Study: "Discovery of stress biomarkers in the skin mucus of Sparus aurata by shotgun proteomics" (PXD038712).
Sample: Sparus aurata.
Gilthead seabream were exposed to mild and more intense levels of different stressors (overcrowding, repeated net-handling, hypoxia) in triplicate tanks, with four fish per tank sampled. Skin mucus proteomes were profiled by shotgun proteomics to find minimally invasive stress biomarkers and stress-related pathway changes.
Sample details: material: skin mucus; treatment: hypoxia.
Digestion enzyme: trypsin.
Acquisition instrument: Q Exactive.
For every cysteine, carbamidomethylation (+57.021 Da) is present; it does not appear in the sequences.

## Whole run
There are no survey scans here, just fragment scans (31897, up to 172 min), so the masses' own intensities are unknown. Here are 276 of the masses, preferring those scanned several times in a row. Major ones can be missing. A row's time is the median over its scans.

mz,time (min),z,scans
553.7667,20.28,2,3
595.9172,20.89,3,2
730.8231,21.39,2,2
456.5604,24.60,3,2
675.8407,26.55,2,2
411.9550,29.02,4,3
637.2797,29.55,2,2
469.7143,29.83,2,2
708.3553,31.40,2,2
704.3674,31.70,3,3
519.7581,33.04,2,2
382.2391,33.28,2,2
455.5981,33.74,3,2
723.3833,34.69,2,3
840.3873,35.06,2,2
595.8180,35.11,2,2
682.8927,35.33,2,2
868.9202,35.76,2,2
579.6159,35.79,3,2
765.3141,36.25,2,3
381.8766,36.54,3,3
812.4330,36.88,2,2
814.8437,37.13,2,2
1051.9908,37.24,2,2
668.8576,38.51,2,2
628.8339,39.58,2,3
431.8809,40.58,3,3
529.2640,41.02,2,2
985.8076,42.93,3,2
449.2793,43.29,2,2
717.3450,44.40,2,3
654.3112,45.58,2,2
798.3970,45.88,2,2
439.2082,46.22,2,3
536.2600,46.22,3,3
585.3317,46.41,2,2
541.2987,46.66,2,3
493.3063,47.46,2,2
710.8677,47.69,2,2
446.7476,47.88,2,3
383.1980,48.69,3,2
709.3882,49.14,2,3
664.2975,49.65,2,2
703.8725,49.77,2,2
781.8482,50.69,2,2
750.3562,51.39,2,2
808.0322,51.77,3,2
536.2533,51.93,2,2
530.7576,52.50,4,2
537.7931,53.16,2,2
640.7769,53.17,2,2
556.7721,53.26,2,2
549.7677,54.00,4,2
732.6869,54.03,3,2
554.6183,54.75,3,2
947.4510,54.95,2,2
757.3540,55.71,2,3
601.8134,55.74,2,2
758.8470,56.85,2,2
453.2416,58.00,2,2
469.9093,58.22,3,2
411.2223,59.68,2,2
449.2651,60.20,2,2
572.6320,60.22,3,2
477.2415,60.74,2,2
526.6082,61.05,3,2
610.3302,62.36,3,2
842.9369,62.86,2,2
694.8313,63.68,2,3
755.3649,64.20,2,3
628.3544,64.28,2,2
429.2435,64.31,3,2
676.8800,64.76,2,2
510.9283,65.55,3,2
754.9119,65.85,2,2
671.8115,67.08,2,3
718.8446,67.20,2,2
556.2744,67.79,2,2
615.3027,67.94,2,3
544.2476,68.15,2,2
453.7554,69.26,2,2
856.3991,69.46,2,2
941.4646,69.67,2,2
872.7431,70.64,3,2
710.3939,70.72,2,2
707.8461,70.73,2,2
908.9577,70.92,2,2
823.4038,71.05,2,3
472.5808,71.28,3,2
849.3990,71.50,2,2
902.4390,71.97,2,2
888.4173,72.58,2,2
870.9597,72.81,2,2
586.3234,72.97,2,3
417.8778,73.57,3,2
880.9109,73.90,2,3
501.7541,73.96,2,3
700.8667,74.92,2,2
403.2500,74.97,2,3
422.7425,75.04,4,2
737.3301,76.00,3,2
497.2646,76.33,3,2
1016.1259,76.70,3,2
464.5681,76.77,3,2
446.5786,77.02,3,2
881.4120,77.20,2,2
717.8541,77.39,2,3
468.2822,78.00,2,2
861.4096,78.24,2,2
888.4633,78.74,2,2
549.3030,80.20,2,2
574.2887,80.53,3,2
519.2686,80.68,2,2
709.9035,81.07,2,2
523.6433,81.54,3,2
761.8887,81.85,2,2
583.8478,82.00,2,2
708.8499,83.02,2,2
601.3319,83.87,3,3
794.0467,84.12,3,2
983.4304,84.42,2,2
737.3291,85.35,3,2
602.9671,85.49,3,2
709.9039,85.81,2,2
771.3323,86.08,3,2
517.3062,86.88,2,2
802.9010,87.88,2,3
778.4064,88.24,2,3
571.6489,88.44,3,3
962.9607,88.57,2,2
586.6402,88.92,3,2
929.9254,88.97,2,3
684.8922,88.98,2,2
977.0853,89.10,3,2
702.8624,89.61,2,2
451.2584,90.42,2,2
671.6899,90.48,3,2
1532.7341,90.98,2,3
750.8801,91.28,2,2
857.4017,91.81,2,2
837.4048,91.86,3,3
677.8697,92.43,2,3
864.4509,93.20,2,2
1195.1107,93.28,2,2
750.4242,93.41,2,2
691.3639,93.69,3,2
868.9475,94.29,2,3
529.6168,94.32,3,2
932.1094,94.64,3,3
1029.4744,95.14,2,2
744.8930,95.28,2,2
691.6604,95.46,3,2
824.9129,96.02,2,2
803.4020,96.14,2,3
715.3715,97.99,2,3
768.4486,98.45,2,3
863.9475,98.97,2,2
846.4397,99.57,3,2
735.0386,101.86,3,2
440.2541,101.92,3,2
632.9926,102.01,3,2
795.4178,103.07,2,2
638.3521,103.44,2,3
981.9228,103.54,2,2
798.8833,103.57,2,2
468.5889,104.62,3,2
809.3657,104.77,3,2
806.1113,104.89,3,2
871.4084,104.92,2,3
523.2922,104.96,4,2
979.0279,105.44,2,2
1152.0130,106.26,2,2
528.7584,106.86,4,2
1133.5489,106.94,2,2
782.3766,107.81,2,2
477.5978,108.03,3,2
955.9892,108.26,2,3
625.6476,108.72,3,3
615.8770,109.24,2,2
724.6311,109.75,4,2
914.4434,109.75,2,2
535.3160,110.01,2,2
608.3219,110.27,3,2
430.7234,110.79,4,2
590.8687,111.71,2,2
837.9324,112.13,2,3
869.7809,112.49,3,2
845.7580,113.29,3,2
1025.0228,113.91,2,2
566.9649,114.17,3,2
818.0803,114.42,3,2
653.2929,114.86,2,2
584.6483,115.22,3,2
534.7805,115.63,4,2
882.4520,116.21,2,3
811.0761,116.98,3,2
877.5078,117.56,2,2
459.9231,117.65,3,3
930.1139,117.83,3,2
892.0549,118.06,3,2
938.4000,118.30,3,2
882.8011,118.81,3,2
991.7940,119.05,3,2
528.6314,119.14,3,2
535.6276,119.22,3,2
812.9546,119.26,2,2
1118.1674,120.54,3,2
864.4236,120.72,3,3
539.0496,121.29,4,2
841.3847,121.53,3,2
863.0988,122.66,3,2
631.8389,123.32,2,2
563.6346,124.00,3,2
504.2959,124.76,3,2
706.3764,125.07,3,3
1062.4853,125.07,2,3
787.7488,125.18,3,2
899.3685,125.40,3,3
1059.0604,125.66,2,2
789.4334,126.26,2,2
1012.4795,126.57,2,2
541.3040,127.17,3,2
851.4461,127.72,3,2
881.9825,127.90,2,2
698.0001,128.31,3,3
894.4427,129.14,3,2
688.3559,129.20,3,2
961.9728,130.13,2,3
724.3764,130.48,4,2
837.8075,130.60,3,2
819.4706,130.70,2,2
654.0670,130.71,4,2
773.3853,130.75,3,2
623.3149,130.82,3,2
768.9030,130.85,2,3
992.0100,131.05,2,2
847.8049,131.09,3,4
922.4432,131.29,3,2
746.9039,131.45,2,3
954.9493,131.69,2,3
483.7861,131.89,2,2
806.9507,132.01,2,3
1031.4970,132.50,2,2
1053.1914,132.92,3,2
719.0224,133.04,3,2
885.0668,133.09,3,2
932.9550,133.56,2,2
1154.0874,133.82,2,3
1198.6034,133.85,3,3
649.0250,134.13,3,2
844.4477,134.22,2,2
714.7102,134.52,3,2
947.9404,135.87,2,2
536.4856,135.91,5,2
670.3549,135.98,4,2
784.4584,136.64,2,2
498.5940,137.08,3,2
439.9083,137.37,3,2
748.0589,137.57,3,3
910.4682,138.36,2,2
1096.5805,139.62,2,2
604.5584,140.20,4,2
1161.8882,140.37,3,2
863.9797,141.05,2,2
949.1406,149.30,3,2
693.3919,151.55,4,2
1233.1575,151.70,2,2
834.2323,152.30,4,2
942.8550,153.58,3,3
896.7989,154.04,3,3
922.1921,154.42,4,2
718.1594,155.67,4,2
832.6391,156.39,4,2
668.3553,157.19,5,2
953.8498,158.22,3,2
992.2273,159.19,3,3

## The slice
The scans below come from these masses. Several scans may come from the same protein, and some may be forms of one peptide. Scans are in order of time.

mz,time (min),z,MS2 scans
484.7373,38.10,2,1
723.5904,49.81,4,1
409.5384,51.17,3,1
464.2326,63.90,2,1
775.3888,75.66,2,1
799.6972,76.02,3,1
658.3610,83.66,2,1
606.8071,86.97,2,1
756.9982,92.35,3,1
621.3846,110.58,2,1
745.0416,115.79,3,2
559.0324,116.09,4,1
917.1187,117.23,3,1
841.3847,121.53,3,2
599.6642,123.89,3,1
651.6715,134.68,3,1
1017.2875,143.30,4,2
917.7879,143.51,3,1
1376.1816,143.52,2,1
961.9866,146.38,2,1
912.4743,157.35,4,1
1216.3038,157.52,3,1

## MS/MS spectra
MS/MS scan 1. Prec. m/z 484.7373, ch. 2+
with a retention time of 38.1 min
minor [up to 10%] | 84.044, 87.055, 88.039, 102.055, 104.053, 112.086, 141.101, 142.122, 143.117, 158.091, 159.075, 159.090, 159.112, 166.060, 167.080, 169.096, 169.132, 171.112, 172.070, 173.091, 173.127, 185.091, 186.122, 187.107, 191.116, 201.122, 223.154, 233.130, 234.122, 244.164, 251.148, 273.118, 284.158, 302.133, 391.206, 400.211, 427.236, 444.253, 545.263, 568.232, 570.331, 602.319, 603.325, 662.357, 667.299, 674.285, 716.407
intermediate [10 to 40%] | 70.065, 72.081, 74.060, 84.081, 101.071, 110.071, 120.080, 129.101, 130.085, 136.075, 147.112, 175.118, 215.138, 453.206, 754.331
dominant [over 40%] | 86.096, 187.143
Best hit: TLSVDYDR (confidence 99%)
From: a variant or close relative of protein-arginine deiminase (PADI1, A0A671YIK1)
Peak assignments: imm. V at 72.081, a1+ at 74.060, imm. L/I at 86.096, imm. D at 88.039, imm. R-NH3 at 112.086, imm. Y at 136.075, y1-NH3+ at 158.091, internal SV-CO at 159.112, internal SV-H2O at 169.096, internal LS-CO at 173.127, y1+ at 175.118, internal SV at 187.107, a2+ at 187.143, internal LS at 201.122, b2+ at 215.138, y2-NH3+ at 273.118, b3-H2O+ at 284.158, internal SVD at 302.133, y3+ at 453.206, y4+ at 568.232, y5+ at 667.299, y6+ at 754.331

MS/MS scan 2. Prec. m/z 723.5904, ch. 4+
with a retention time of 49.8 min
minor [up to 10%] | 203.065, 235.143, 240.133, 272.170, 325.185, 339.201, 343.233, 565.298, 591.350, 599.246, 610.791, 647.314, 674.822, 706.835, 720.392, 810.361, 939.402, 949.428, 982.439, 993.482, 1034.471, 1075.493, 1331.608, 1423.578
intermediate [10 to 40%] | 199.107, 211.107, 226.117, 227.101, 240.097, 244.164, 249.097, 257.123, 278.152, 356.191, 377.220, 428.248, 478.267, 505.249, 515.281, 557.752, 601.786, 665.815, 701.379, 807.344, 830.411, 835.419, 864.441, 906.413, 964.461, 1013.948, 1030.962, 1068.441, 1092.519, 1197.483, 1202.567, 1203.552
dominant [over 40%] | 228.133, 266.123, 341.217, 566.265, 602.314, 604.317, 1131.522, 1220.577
Best hit: unidentified
A peptide near this m/z would explain some peaks: VQQQEDELTVMK, charge 2, m/z 724.36; its peaks: b2+ at 228.133, y2+ at 278.152, b3+ at 356.191, y3+ at 377.220, y4+ at 478.267, y5+ at 591.350, y6+ at 720.392, y7+ at 835.419, y8+ at 964.461, y9+ at 1092.519, y10+ at 1220.577

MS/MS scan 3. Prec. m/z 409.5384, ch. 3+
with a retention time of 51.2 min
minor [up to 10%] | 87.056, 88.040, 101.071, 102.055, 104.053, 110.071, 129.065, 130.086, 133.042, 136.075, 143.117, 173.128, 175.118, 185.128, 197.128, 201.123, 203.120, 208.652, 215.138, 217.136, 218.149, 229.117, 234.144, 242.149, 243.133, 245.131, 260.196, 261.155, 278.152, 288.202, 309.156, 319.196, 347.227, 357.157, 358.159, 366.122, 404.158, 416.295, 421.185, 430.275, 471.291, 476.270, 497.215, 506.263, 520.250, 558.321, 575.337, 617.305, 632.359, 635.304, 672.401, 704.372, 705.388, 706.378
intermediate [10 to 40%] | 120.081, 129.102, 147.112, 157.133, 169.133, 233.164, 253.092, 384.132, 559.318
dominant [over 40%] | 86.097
Best hit: DHMLIPVCNK (confidence 99%)
From: Dimethylarginine dimethylaminohydrolase 1 (DDAH1, A0A671Y2H0)
Peak assignments: imm. L/I at 86.097, imm. N at 87.056, a1+ at 88.040, imm. M at 104.053, imm. H at 110.071, y1-H2O+ at 129.102, y1-NH3+ at 130.086, imm. C(cam) at 133.042, y1+ at 147.112, internal PV-CO at 169.133, internal PV at 197.128, internal ML-CO at 217.136, internal ML at 245.131, b2+ at 253.092, y2+ at 261.155, y5++ at 309.156, internal PVC at 357.157, b3-H2O+ at 366.122, b3+ at 384.132, y3-NH3+ at 404.158, y3+ at 421.185, b4+ at 497.215, y4+ at 520.250, y5+ at 617.305

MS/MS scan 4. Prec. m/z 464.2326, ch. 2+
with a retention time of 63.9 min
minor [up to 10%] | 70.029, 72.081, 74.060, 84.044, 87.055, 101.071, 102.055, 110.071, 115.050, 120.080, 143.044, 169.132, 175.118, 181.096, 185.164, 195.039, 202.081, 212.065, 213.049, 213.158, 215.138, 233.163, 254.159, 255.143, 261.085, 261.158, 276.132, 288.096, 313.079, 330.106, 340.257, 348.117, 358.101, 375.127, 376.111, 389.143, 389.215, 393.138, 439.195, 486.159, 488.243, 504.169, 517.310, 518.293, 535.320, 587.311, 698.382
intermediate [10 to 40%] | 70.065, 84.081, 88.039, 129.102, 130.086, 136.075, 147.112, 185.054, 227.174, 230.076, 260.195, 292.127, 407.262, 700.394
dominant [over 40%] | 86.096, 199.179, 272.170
Best hit: DNYQFLK (confidence 99%)
From: protein-arginine deiminase (PADI1, A0A671YIK1)
Peak assignments: imm. Q-NH3 at 84.044, imm. K-NH3 at 84.081, imm. L/I at 86.096, imm. N at 87.055, a1+ at 88.039, imm. Q at 101.071, imm. F at 120.080, y1-H2O+ at 129.102, y1-NH3+ at 130.086, imm. Y at 136.075, y1+ at 147.112, a2+ at 202.081, b2-H2O+ at 212.065, b2-NH3+ at 213.049, b2+ at 230.076, internal FL-CO at 233.163, y2+ at 260.195, internal FL at 261.158, internal QF at 276.132, internal YQ at 292.127, b3-H2O+ at 375.127, b3-NH3+ at 376.111, internal QFL at 389.215, b3+ at 393.138, y3+ at 407.262, internal YQF at 439.195, b4-NH3+ at 504.169, y4-H2O+ at 517.310, y4-NH3+ at 518.293, y4+ at 535.320, y5+ at 698.382

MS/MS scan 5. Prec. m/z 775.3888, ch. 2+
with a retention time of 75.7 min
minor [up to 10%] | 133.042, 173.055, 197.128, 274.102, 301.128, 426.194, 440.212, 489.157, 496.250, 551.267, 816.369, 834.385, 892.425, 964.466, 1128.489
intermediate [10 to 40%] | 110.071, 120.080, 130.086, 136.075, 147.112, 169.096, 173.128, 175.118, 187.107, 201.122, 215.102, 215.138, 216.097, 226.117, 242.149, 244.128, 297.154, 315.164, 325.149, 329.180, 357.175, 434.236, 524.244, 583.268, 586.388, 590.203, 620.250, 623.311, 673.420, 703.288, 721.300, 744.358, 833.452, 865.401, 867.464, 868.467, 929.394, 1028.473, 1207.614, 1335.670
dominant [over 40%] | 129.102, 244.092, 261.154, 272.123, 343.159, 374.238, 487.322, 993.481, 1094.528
Best hit: VDGALTCCSVLINK (confidence 99%)
From: Dimethylarginine dimethylaminohydrolase 1 (DDAH1, A0A671Y2H0)
Peak assignments: y1-H2O+ at 129.102, y1-NH3+ at 130.086, imm. C(cam) at 133.042, y1+ at 147.112, internal DG at 173.055, a2+ at 187.107, internal LT-H2O at 197.128, b2+ at 215.102, internal LT at 215.138, internal GAL at 242.149, internal DGA at 244.092, a3+ at 244.128, y2+ at 261.154, b3+ at 272.123, a4+ at 315.164, b4-H2O+ at 325.149, b4+ at 343.159, internal DGAL at 357.175, y3+ at 374.238, y4+ at 487.322, y5+ at 586.388, y6+ at 673.420, y7+ at 833.452, y8+ at 993.481, y9+ at 1094.528, y10+ at 1207.614, y12+ at 1335.670
Likely co-fragmented peptide: DASLHVFSDASGAM[Oxidation]K, charge 2, m/z 776.36; its peaks: b3+ at 274.102, b5+ at 524.244, b6+ at 623.311, y9+ at 929.394, y10+ at 1028.473

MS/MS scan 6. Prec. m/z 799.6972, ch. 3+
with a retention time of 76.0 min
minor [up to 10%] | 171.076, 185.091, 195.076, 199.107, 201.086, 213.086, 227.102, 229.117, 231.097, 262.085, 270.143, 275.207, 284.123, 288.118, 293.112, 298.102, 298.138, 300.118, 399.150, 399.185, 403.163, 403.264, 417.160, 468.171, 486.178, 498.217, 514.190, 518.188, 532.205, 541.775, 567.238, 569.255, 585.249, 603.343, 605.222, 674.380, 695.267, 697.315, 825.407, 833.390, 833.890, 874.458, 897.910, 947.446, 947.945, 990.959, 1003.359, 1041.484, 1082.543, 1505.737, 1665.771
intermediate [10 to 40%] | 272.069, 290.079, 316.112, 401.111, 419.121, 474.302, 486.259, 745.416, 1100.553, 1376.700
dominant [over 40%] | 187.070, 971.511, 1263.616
Best hit: DAETSVECEIYEPEAAEAQKK (confidence 99%)
From: Fetuin B (LOC115591718, A0A671VS13)
Peak assignments: b2+ at 187.070, internal EP-CO at 199.107, internal AE at 201.086, internal ET-H2O at 213.086, internal EP at 227.102, internal VE at 229.117, internal ET at 231.097, internal EC-CO at 262.085, internal EC-H2O at 272.069, y2+ at 275.207, a3+ at 288.118, internal EC at 290.079, internal YE at 293.112, b3-H2O+ at 298.102, internal PEA at 298.138, b3+ at 316.112, b4-H2O+ at 399.150, internal ECE-H2O at 401.111, internal CEI at 403.163, y3+ at 403.264, b4+ at 417.160, internal ECE at 419.121, y4+ at 474.302, b5-H2O+ at 486.178, y9++ at 486.259, internal PEAAE at 498.217, internal VECE at 518.188, internal ECEI at 532.205, y10-H2O++ at 541.775, internal PEAAEA at 569.255, b6-H2O+ at 585.249, y5+ at 603.343, y6+ at 674.380, y7+ at 745.416, y14++ at 833.390, y14++ isotope at 833.890, y8+ at 874.458, y15++ at 897.910, y16++ at 947.446, y16++ isotope at 947.945, y9+ at 971.511, y17++ at 990.959, b9-H2O+ at 1003.359, y18++ at 1041.484, y10-H2O+ at 1082.543, y10+ at 1100.553, y11+ at 1263.616, y12+ at 1376.700, y13+ at 1505.737, y14+ at 1665.771

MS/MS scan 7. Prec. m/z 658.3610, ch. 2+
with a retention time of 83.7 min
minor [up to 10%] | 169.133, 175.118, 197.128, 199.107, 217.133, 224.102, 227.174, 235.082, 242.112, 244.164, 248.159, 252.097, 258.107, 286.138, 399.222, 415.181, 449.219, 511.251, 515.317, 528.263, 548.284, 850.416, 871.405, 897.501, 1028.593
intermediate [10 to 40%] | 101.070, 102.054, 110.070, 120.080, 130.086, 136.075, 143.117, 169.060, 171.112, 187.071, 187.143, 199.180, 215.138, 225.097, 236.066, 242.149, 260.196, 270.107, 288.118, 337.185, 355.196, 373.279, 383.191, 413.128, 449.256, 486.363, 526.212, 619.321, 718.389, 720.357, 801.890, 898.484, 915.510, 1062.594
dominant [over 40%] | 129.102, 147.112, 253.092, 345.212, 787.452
Best hit: EGTLQEGDLILK (confidence 99%)
From: Tight junction protein 3 (tjp3, A0A671U5G7)
Peak assignments: imm. Q at 101.070, a1+ at 102.054, y1-H2O+ at 129.102, y1-NH3+ at 130.086, y1+ at 147.112, b2-H2O+ at 169.060, b2+ at 187.071, y2+ at 260.196, b3-H2O+ at 270.107, internal GDL at 286.138, b3+ at 288.118, y3+ at 373.279, b4-H2O+ at 383.191, internal GDLI at 399.222, internal EGDL at 415.181, y8-H2O++ at 449.256, y4+ at 486.363, b5-H2O+ at 511.251, y7+ at 787.452, y8-H2O+ at 897.501, y8-NH3+ at 898.484, y8+ at 915.510, y9+ at 1028.593
Likely co-fragmented peptide: DHPFGFVAVPTK, charge 2, m/z 657.84; its peaks: y2+ at 248.159, b2+ at 253.092, y3+ at 345.212, y5+ at 515.317, b8+ at 871.405, y10+ at 1062.594

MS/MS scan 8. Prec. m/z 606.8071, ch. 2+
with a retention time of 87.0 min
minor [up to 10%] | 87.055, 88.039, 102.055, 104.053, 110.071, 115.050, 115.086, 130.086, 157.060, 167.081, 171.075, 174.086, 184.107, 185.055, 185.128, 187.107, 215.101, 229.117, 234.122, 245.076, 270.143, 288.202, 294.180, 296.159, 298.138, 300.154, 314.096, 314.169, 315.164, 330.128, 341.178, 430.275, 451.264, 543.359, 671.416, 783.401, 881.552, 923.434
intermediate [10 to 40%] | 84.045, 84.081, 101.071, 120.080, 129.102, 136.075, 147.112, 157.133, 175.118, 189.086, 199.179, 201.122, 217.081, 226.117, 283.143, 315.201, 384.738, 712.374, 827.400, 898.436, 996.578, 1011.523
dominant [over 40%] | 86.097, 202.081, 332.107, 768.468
Best hit: SNLADNFYIR (confidence 99%)
From: Tight junction protein 3 (tjp3, A0A671U5G7)
Peak assignments: imm. L/I at 86.097, imm. N at 87.055, imm. D at 88.039, imm. F at 120.080, imm. Y at 136.075, a2+ at 174.086, y1+ at 175.118, b2-NH3+ at 185.055, b2+ at 202.081, y2+ at 288.202, b3-NH3+ at 298.138, internal LAD at 300.154, b3+ at 315.164, y3+ at 451.264, y5+ at 712.374, y6+ at 827.400, y7+ at 898.436, y8+ at 1011.523
Likely co-fragmented peptide: SEDLPQLALAR, charge 2, m/z 606.83; its peaks: b2+ at 217.081, b3+ at 332.107, y4+ at 430.275, y5+ at 543.359, y6+ at 671.416, y7+ at 768.468, y8+ at 881.552, y9+ at 996.578

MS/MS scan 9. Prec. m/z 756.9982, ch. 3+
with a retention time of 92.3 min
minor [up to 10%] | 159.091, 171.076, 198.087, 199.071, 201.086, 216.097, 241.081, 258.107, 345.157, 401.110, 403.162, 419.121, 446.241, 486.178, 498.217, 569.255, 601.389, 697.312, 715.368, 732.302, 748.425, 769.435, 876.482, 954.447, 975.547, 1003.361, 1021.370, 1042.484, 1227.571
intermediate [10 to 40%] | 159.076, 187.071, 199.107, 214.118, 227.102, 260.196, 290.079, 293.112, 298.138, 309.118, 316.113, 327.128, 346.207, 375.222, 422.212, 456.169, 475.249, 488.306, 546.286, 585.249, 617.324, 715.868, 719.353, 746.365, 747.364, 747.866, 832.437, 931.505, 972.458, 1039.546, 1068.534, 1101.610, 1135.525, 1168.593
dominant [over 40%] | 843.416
Relative to scan 6, the neutral mass is about 128.10 Da lighter. Shared peaks include scan 6's b2+ and b3+. Shifted by that mass: that scan's y4+ to 346.207 (y3+ here), y5+ to 475.249 (y4+ here), y6+ to 546.286 (y5+ here), y7+ to 617.324 (y6+ here), y8+ to 746.365 (y7+ here).
Best hit: DAETSVECEIYEPEAAEAQK (confidence 99%)
From: Fetuin B (LOC115591718, A0A671VS13)
Peak assignments: a2+ at 159.076, b2+ at 187.071, internal PEA at 298.138, b3+ at 316.113, y3+ at 346.207, internal ECE-H2O at 401.110, internal CEI at 403.162, internal ECE at 419.121, y8++ at 422.212, y4+ at 475.249, b5-H2O+ at 486.178, internal PEAAE at 498.217, y5+ at 546.286, internal PEAAEA at 569.255, b6-H2O+ at 585.249, y6+ at 617.324, b7+ at 732.302, y7+ at 746.365, y8+ at 843.416, y9-H2O+ at 954.447, y9+ at 972.458, b9-H2O+ at 1003.361, b9+ at 1021.370, y10+ at 1135.525

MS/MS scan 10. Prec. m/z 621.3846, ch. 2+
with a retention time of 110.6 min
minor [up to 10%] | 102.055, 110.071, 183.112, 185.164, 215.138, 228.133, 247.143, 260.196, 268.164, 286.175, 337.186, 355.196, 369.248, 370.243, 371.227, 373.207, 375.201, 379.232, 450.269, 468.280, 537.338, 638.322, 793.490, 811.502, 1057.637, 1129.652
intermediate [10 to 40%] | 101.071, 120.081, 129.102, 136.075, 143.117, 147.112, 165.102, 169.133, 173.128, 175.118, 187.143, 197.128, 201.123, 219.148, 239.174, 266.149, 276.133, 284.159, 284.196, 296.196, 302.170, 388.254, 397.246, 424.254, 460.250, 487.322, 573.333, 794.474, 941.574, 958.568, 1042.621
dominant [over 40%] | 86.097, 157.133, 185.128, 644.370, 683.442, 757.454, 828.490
Best hit: ALVFQPVVQLK (confidence 99%)
From: ATP-dependent 6-phosphofructokinase (PFKP, A0A671Z0U7)
Peak assignments: imm. L/I at 86.097, imm. Q at 101.071, imm. F at 120.081, y1-H2O+ at 129.102, y1+ at 147.112, a2+ at 157.133, internal PV-CO at 169.133, b2+ at 185.128, internal PV at 197.128, internal VF-CO at 219.148, internal VQ at 228.133, internal VF at 247.143, y2+ at 260.196, internal FQ at 276.133, b3+ at 284.196, internal PVV at 296.196, y3-H2O+ at 370.243, y3-NH3+ at 371.227, internal VFQ at 375.201, y3+ at 388.254, internal QPVV at 424.254, y4+ at 487.322, internal PVVQL at 537.338, y6+ at 683.442, y7-NH3+ at 794.474, y7+ at 811.502, y8+ at 958.568, y9+ at 1057.637
Likely co-fragmented peptide: LSTIALALGVER, charge 2, m/z 621.87; its peaks: y1+ at 175.118, b2+ at 201.123, b3+ at 302.170, y4+ at 460.250, y5+ at 573.333, y6+ at 644.370, y7+ at 757.454, y8+ at 828.490, y9+ at 941.574, y10+ at 1042.621, y11+ at 1129.652

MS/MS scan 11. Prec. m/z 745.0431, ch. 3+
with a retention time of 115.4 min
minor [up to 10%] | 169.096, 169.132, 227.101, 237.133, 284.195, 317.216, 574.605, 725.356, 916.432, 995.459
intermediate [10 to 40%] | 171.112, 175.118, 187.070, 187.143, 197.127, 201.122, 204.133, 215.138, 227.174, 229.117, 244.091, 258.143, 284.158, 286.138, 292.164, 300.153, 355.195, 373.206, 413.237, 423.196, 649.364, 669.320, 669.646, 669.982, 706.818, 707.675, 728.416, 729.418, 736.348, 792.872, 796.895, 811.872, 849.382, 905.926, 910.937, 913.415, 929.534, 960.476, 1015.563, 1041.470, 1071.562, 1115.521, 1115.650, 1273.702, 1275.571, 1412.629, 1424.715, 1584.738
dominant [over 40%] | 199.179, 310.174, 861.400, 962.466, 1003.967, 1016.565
Best hit: LLGEVHCGSNVLREPFDYK (confidence 90%)
From: protein-arginine deiminase (PADI1, A0A671YIK1)
Peak assignments: a2+ at 199.179, b2+ at 227.174, b3+ at 284.195, internal GEV at 286.138, y2-H2O+ at 292.164, internal LGE at 300.153, y2+ at 310.174, b4+ at 413.237, internal GEVH at 423.196, b6+ at 649.364, y5+ at 669.320, y17+++ at 669.646, y17+++ isotope at 669.982, y13++ at 792.872, y14++ at 861.400, y15++ at 910.937, b17++ at 962.466, y17-NH3++ at 995.459, y17++ at 1003.967, y12+ at 1424.715, y13+ at 1584.738

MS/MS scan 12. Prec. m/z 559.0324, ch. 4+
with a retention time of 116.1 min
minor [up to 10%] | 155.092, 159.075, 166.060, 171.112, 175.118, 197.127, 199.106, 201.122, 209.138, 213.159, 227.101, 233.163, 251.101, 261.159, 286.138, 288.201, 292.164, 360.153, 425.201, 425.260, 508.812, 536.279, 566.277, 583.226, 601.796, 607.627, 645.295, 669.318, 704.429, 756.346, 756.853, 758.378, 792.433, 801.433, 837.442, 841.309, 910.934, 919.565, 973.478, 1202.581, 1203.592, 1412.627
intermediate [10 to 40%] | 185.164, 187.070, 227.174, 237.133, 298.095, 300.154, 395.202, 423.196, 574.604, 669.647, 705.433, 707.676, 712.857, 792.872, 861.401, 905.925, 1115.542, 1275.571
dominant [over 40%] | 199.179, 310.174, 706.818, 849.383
Same neutral mass as scan 11, in a different charge state. Recurring here: that scan's b2+, y2+, y5+, y13++, y14++, y15++ and y17+++.
Best hit: LLGEVHCGSNVLREPFDYK (confidence 90%)
From: protein-arginine deiminase (PADI1, A0A671YIK1)
Peak assignments: a2+ at 199.179, b2+ at 227.174, internal GEV at 286.138, y2-H2O+ at 292.164, internal LGE at 300.154, y2+ at 310.174, internal PFD at 360.153, internal GEVH at 423.196, y3+ at 425.201, y14+++ at 574.604, y15+++ at 607.627, y5+ at 669.318, y17+++ at 669.647, y12++ at 712.857, y13++ at 792.872, y14++ at 861.401, y15++ at 910.934

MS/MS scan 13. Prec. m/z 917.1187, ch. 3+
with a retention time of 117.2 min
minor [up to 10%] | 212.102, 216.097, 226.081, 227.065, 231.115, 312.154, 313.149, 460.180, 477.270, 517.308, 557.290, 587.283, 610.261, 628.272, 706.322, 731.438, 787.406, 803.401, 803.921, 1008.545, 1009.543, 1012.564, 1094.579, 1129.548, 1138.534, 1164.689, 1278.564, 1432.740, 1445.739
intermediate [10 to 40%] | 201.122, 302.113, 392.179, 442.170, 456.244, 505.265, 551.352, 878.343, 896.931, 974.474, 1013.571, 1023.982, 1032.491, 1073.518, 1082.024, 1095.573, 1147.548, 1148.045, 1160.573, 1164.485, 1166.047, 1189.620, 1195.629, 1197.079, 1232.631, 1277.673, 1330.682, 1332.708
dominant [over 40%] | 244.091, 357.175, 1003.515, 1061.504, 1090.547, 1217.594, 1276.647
Best hit: DQIVMVN[Deamidated]GVSMENVHSNYTIQTLR (confidence 95%)
From: Tight junction protein 3 (tjp3, A0A671U5G7)
Peak assignments: a2+ at 216.097, b2-H2O+ at 226.081, b2-NH3+ at 227.065, b2+ at 244.091, b3+ at 357.175, b4+ at 456.244, y4+ at 517.308, b5+ at 587.283, y6+ at 731.438, y15++ at 896.931, y8+ at 1008.545, y8+ isotope at 1009.543, y18-NH3++ at 1023.982, y18++ at 1032.491, y19-NH3++ at 1073.518, y19++ at 1082.024, y9+ at 1095.573, y20-H2O++ at 1138.534, y20++ at 1147.548, y20++ isotope at 1148.045, y21++ at 1197.079, y10+ at 1232.631, y12+ at 1445.739

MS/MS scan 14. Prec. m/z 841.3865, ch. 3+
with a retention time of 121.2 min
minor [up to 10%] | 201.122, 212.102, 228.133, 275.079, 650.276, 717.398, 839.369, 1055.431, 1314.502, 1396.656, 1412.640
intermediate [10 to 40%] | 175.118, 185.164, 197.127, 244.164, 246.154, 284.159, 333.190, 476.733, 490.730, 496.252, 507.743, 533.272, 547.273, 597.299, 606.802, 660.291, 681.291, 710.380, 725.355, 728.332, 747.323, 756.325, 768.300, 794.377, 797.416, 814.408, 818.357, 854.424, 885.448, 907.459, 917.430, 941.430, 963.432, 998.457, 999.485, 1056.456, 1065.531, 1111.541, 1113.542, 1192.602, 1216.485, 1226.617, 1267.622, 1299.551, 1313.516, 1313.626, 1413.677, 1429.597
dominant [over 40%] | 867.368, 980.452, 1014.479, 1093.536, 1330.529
Best hit: WGSDGHGAVLLVNCDSEQTYWK (confidence 99%)
From: protein-arginine deiminase (PADI1, A0A671YIK1)
Peak assignments: internal GAV at 228.133, internal NC at 275.079, y2+ at 333.190, b10++ at 490.730, y3+ at 496.252, b11++ at 547.273, y4+ at 597.299, y5+ at 725.355, b8+ at 768.300, a9+ at 839.369, b9+ at 867.368, y7+ at 941.430, b10+ at 980.452, y8+ at 1056.456, b11+ at 1093.536, b12+ at 1192.602, y9+ at 1216.485, y10+ at 1330.529, y11+ at 1429.597

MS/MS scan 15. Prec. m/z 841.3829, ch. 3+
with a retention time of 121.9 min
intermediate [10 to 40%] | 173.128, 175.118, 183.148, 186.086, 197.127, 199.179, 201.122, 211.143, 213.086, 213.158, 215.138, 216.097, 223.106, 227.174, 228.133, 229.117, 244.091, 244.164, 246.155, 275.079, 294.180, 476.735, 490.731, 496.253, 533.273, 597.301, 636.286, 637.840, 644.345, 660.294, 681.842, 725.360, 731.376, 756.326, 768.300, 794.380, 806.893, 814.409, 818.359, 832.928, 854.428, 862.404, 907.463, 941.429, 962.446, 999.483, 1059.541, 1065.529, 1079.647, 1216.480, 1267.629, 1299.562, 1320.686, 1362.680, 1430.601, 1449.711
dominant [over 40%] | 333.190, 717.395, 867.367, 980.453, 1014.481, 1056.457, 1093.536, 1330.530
The same precursor as scan 14. Recurring here: that scan's y2+, y3+, y4+, y5+, y7+, y8+, y9+ and y10+.
Best hit: WGSDGHGAVLLVNCDSEQTYWK (confidence 99%)
From: protein-arginine deiminase (PADI1, A0A671YIK1)
Peak assignments: internal GAV at 228.133, y2+ at 333.190, b10++ at 490.731, y3+ at 496.253, y4+ at 597.301, y5+ at 725.360, b8+ at 768.300, b9+ at 867.367, y7+ at 941.429, b10-H2O+ at 962.446, b10+ at 980.453, y8+ at 1056.457, b11+ at 1093.536, y9+ at 1216.480, y10+ at 1330.530

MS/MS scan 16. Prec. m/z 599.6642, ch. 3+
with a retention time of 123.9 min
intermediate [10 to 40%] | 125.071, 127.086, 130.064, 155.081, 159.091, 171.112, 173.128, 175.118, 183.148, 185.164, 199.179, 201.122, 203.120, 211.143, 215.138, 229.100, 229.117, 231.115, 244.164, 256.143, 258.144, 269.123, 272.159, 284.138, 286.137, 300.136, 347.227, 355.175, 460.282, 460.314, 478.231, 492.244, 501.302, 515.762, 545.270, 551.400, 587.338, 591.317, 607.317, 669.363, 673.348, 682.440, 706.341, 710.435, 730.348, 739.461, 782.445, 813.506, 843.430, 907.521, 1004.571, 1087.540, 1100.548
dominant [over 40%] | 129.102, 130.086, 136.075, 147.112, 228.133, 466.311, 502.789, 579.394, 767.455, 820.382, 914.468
Best hit: RPIVIMGPLNDIAMEK (confidence 99%)
From: Tight junction protein 3 (tjp3, A0A671U5G7)
Peak assignments: y1-H2O+ at 129.102, y1-NH3+ at 130.086, y1+ at 147.112, b3-H2O++ at 175.118, y2-H2O+ at 258.144, b4+ at 466.311, y4+ at 478.231, y9++ at 515.762, a5+ at 551.400, b5+ at 579.394, y5+ at 591.317, a6+ at 682.440, y6+ at 706.341, b6+ at 710.435, a7+ at 739.461, b7+ at 767.455, y7+ at 820.382, y10+ at 1087.540

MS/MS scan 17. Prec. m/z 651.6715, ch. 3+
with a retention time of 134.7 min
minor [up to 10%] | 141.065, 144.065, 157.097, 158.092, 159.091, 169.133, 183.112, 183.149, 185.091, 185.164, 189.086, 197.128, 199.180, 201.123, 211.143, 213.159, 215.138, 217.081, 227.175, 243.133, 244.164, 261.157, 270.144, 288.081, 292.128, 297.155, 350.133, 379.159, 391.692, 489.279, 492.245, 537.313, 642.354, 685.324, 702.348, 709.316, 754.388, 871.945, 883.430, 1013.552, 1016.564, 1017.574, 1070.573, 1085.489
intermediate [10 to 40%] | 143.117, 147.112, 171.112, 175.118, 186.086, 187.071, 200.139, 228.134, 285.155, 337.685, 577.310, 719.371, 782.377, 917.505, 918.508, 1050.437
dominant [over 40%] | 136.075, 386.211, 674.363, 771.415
Best hit: unidentified

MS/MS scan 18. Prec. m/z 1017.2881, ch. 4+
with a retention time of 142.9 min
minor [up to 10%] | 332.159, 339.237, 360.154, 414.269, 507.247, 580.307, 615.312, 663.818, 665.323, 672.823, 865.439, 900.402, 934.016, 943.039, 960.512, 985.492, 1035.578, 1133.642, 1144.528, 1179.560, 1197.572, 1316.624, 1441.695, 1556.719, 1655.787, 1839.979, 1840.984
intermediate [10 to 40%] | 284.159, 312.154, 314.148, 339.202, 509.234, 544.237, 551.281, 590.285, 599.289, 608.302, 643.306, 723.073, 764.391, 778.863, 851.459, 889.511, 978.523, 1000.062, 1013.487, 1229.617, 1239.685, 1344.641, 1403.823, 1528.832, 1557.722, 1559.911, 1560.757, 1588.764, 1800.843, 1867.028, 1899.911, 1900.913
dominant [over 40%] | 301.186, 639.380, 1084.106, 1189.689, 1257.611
Best hit: MLPAMDRPMTLPSFPDVPAGGPEVGVTLPLKPDPQIPGK (confidence 85%)
From: Fetuin B (LOC115591718, A0A671VS13)
Peak assignments: y3-NH3+ at 284.159, y3+ at 301.186, internal PDV at 312.154, internal PSF-H2O at 314.148, internal PSF at 332.159, internal PQI at 339.202, internal PLK at 339.237, internal FPD at 360.154, y4+ at 414.269, internal PAGGPE at 509.234, internal PSFPD at 544.237, internal PDPQI at 551.281, y6+ at 639.380, internal PSFPDV at 643.306, y22+++ at 723.073, y8+ at 851.459, y18++ at 943.039, y20++ at 1000.062, y21++ at 1035.578, y22++ at 1084.106, y23++ at 1133.642, b10+ at 1144.528, y11+ at 1189.689, a11+ at 1229.617, y25++ at 1239.685, b11+ at 1257.611, y13+ at 1403.823, b13+ at 1441.695, y15+ at 1559.911, b14+ at 1588.764, b16+ at 1800.843, b17+ at 1899.911, b17+ isotope at 1900.913

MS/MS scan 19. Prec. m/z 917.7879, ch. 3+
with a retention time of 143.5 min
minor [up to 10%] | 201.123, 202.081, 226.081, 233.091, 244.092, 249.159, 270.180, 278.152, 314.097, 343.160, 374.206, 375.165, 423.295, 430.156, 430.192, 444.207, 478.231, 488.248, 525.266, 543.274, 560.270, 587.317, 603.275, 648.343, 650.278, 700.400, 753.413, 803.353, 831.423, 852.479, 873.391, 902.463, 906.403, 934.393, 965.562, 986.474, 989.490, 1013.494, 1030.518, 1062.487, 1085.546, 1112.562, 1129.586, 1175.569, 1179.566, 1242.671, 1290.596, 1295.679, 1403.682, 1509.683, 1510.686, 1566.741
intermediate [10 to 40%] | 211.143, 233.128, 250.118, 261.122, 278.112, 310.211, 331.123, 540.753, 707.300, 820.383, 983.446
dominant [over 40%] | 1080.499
Best hit: NYPIVLSNEVLSNEVPYLGGDAEMK (confidence 99%)
From: protein-arginine deiminase (PADI1, A0A671YIK1)
Peak assignments: internal LS at 201.123, internal SN at 202.081, internal PI at 211.143, internal NE-H2O at 226.081, internal NE at 244.092, a2+ at 250.118, y2-NH3+ at 261.122, b2+ at 278.112, y2+ at 278.152, internal PIV at 310.211, internal SNE at 331.123, internal NEV at 343.160, internal YPI at 374.206, b3+ at 375.165, internal PIVL at 423.295, internal SNEV at 430.192, internal LSNE at 444.207, y4+ at 478.231, b4+ at 488.248, y10++ at 540.753, b5+ at 587.317, internal PYLGGD at 603.275, y6+ at 650.278, b6+ at 700.400, y7+ at 707.300, y8-NH3+ at 803.353, y8+ at 820.383, y9+ at 983.446, b9-NH3+ at 1013.494, b9+ at 1030.518, y10-H2O+ at 1062.487, y10+ at 1080.499, b10-NH3+ at 1112.562, b10+ at 1129.586, y11+ at 1179.566, b11+ at 1242.671, y12-H2O+ at 1290.596, y14+ at 1509.683, y14+ isotope at 1510.686

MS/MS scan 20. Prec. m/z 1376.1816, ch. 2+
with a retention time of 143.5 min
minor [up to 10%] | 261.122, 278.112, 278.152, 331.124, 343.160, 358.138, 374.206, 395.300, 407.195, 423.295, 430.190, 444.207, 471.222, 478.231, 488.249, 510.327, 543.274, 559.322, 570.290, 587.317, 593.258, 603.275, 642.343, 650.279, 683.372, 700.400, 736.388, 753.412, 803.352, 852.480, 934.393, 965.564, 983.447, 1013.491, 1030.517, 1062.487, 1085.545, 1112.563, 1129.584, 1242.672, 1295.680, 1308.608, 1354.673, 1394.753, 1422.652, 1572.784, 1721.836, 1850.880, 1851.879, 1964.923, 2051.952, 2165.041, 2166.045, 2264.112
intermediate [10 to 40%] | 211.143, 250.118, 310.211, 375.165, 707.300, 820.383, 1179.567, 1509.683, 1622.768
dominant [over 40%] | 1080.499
The same neutral mass as scan 19, in a different charge state and at about the same time. Shared peaks include scan 19's y4+, y6+, y7+, y8+, y9+, y10+, y11+ and y14+.
Best hit: NYPIVLSNEVLSNEVPYLGGDAEMK (confidence 99%)
From: protein-arginine deiminase (PADI1, A0A671YIK1)
Peak assignments: internal PI at 211.143, a2+ at 250.118, y2-NH3+ at 261.122, b2+ at 278.112, y2+ at 278.152, internal PIV at 310.211, internal SNE at 331.124, internal NEV at 343.160, b3-NH3+ at 358.138, internal YPI at 374.206, b3+ at 375.165, y3+ at 407.195, internal PIVL at 423.295, internal SNEV at 430.190, internal LSNE at 444.207, b4-NH3+ at 471.222, y4+ at 478.231, b4+ at 488.249, internal PIVLS at 510.327, a5+ at 559.322, b5-NH3+ at 570.290, b5+ at 587.317, y5+ at 593.258, internal PYLGGD at 603.275, y6+ at 650.279, b6-NH3+ at 683.372, b6+ at 700.400, y7+ at 707.300, y8-NH3+ at 803.352, y8+ at 820.383, y9+ at 983.447, b9-NH3+ at 1013.491, b9+ at 1030.517, y10-H2O+ at 1062.487, y10+ at 1080.499, b10-NH3+ at 1112.563, b10+ at 1129.584, y11+ at 1179.567, b11+ at 1242.672, y12+ at 1308.608, y13+ at 1422.652, y14+ at 1509.683, b14+ at 1572.784, y15+ at 1622.768, y16+ at 1721.836, y17+ at 1850.880, y17+ isotope at 1851.879, y18+ at 1964.923, y19+ at 2051.952, y20+ at 2165.041, y20+ isotope at 2166.045, y21+ at 2264.112

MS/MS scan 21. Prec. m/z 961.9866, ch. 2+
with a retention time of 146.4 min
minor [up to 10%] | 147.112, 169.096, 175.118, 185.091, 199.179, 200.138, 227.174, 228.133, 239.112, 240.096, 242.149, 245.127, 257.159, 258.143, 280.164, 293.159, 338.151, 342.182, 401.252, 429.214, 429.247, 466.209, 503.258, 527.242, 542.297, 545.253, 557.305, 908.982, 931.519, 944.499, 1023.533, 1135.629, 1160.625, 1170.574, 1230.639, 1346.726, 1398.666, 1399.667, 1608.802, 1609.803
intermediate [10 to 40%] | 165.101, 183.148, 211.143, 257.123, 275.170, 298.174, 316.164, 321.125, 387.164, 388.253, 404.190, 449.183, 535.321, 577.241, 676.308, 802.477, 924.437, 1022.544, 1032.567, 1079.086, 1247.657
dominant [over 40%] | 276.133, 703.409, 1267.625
Best hit: [Acetyl]-MFQQVSQTEVPAFLQK (confidence 99%)
From: protein-arginine deiminase (PADI1, A0A671YIK1)
Peak assignments: y1+ at 147.112, y2-H2O+ at 257.159, y2-NH3+ at 258.143, y2+ at 275.170, internal PAF at 316.164, b2+ at 321.125, y3+ at 388.253, internal FQQ at 404.190, internal PAFL at 429.247, b3+ at 449.183, internal FQQV at 503.258, y4+ at 535.321, internal PAFLQ at 557.305, b4+ at 577.241, b5+ at 676.308, y6+ at 703.409, y7+ at 802.477, y8+ at 931.519, y9+ at 1032.567, y10+ at 1160.625, y11-NH3+ at 1230.639, y11+ at 1247.657, y12+ at 1346.726

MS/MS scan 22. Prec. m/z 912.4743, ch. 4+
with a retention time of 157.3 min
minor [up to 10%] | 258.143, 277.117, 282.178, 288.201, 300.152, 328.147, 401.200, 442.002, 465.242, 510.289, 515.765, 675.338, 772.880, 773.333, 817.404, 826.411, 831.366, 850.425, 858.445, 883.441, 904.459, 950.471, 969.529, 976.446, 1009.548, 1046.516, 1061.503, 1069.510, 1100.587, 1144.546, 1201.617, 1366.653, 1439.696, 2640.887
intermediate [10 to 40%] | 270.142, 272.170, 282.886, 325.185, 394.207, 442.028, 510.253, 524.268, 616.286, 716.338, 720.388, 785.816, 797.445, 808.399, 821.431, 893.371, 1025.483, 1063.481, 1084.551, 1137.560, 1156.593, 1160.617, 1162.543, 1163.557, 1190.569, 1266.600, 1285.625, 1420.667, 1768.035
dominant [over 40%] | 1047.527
Best hit: FPDRDFDGLVSISLSLLEPINSALPETPIFTDK (confidence 90%)
From: protein-arginine deiminase (PADI1, A0A671YIK1)
Peak assignments: internal ALP at 282.178, internal PIN at 325.185, internal PET at 328.147, y4+ at 510.253, y9++ at 524.268, b11-H2O++ at 616.286, b13-H2O++ at 716.338, y6+ at 720.388, b14-H2O++ at 772.880, y7+ at 821.431, b7+ at 893.371, y8+ at 950.471, y9+ at 1047.527, b9+ at 1063.481, b10-H2O+ at 1144.546, b21-NH3++ at 1156.593, y10+ at 1160.617, b10+ at 1162.543, b10+ isotope at 1163.557

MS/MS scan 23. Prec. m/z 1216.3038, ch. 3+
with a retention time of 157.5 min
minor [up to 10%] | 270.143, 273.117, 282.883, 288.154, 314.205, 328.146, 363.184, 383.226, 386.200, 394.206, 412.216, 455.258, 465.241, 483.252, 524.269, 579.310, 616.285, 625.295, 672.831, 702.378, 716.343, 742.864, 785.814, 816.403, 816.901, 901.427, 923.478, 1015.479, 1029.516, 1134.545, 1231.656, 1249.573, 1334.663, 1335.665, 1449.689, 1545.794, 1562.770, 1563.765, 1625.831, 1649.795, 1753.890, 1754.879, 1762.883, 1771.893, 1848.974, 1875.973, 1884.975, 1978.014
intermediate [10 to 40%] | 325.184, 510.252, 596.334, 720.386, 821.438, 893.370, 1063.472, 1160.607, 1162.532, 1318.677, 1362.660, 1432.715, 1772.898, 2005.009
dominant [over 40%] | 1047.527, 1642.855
Same neutral mass as scan 22, in a different charge state and at about the same time. Shared peaks include that scan's b9+, b10+, y4+, y6+, y7+, y9+, y9++ and y10+.
Best hit: FPDRDFDGLVSISLSLLEPINSALPETPIFTDK (confidence 99%)
From: protein-arginine deiminase (PADI1, A0A671YIK1)
Peak assignments: internal SIS-H2O at 270.143, internal NSA at 273.117, internal SIS at 288.154, internal ISL at 314.205, internal PIN at 325.184, internal PET at 328.146, y3+ at 363.184, internal INSA at 386.200, internal PINS at 412.216, internal PINSA at 483.252, y4+ at 510.252, y9++ at 524.269, internal PINSAL at 596.334, b11-H2O++ at 616.285, b11++ at 625.295, b12-H2O++ at 672.831, y6-H2O+ at 702.378, b13-H2O++ at 716.343, y6+ at 720.386, b15-H2O++ at 816.403, b15-H2O++ isotope at 816.901, y7+ at 821.438, b7+ at 893.370, y9-H2O+ at 1029.516, y9+ at 1047.527, b9+ at 1063.472, a10+ at 1134.545, y10+ at 1160.607, b10+ at 1162.532, y11+ at 1231.656, b11+ at 1249.573, y12+ at 1318.677, a12+ at 1334.663, a12+ isotope at 1335.665, b12+ at 1362.660, y13+ at 1432.715, b13+ at 1449.689, y14+ at 1545.794, b14+ at 1562.770, b14+ isotope at 1563.765, y15-NH3+ at 1625.831, y15+ at 1642.855, b15+ at 1649.795, y16-H2O+ at 1753.890, y16-NH3+ at 1754.879, b16+ at 1762.883, y16+ at 1771.893, y16+ isotope at 1772.898, b17+ at 1875.973, y17+ at 1884.975, b18+ at 2005.009

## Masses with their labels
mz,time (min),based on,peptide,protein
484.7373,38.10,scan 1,TLSVDYDR,a variant or close relative of PADI1
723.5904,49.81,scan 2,unknown,-
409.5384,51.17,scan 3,DHMLIPVCNK,DDAH1
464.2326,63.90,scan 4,DNYQFLK,PADI1
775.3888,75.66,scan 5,VDGALTCCSVLINK,DDAH1
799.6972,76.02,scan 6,DAETSVECEIYEPEAAEAQKK,Fetuin B (A0A671VS13)
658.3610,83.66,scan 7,EGTLQEGDLILK,tjp3
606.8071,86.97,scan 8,SNLADNFYIR,tjp3
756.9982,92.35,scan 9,DAETSVECEIYEPEAAEAQK,Fetuin B (A0A671VS13)
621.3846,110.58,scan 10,ALVFQPVVQLK,PFKP
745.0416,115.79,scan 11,LLGEVHCGSNVLREPFDYK,PADI1
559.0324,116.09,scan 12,LLGEVHCGSNVLREPFDYK,PADI1
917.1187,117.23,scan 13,DQIVMVN[Deamidated]GVSMENVHSNYTIQTLR,tjp3
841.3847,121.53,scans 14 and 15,WGSDGHGAVLLVNCDSEQTYWK,PADI1
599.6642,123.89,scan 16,RPIVIMGPLNDIAMEK,tjp3
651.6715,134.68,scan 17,unknown,-
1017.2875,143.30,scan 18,MLPAMDRPMTLPSFPDVPAGGPEVGVTLPLKPDPQIPGK,Fetuin B (A0A671VS13)
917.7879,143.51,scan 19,NYPIVLSNEVLSNEVPYLGGDAEMK,PADI1
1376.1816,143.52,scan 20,NYPIVLSNEVLSNEVPYLGGDAEMK,PADI1
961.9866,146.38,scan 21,[Acetyl]-MFQQVSQTEVPAFLQK,PADI1
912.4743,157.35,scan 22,FPDRDFDGLVSISLSLLEPINSALPETPIFTDK,PADI1
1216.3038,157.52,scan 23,FPDRDFDGLVSISLSLLEPINSALPETPIFTDK,PADI1

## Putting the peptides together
- Scans 1, 4, 11, 12, 14, 15, 19, 20, 21, 22 and 23: 7 peptides of protein-arginine deiminase (PADI1, A0A671YIK1) or of its close relatives.
- Scans 3 and 5: 2 peptides of Dimethylarginine dimethylaminohydrolase 1 (DDAH1, A0A671Y2H0). These scans cover residues 251-260 and 265-278 of its 282 residues.
- Scans 6, 9 and 18: 3 peptides of Fetuin B (LOC115591718, A0A671VS13). These scans cover residues 332-352 and 514-552 of its 592 residues.
- Scans 7, 8, 13 and 16: 4 peptides of Tight junction protein 3 (tjp3, A0A671U5G7). These scans cover residues 92-115, 245-256, 788-797 and 927-942 of its 1339 residues.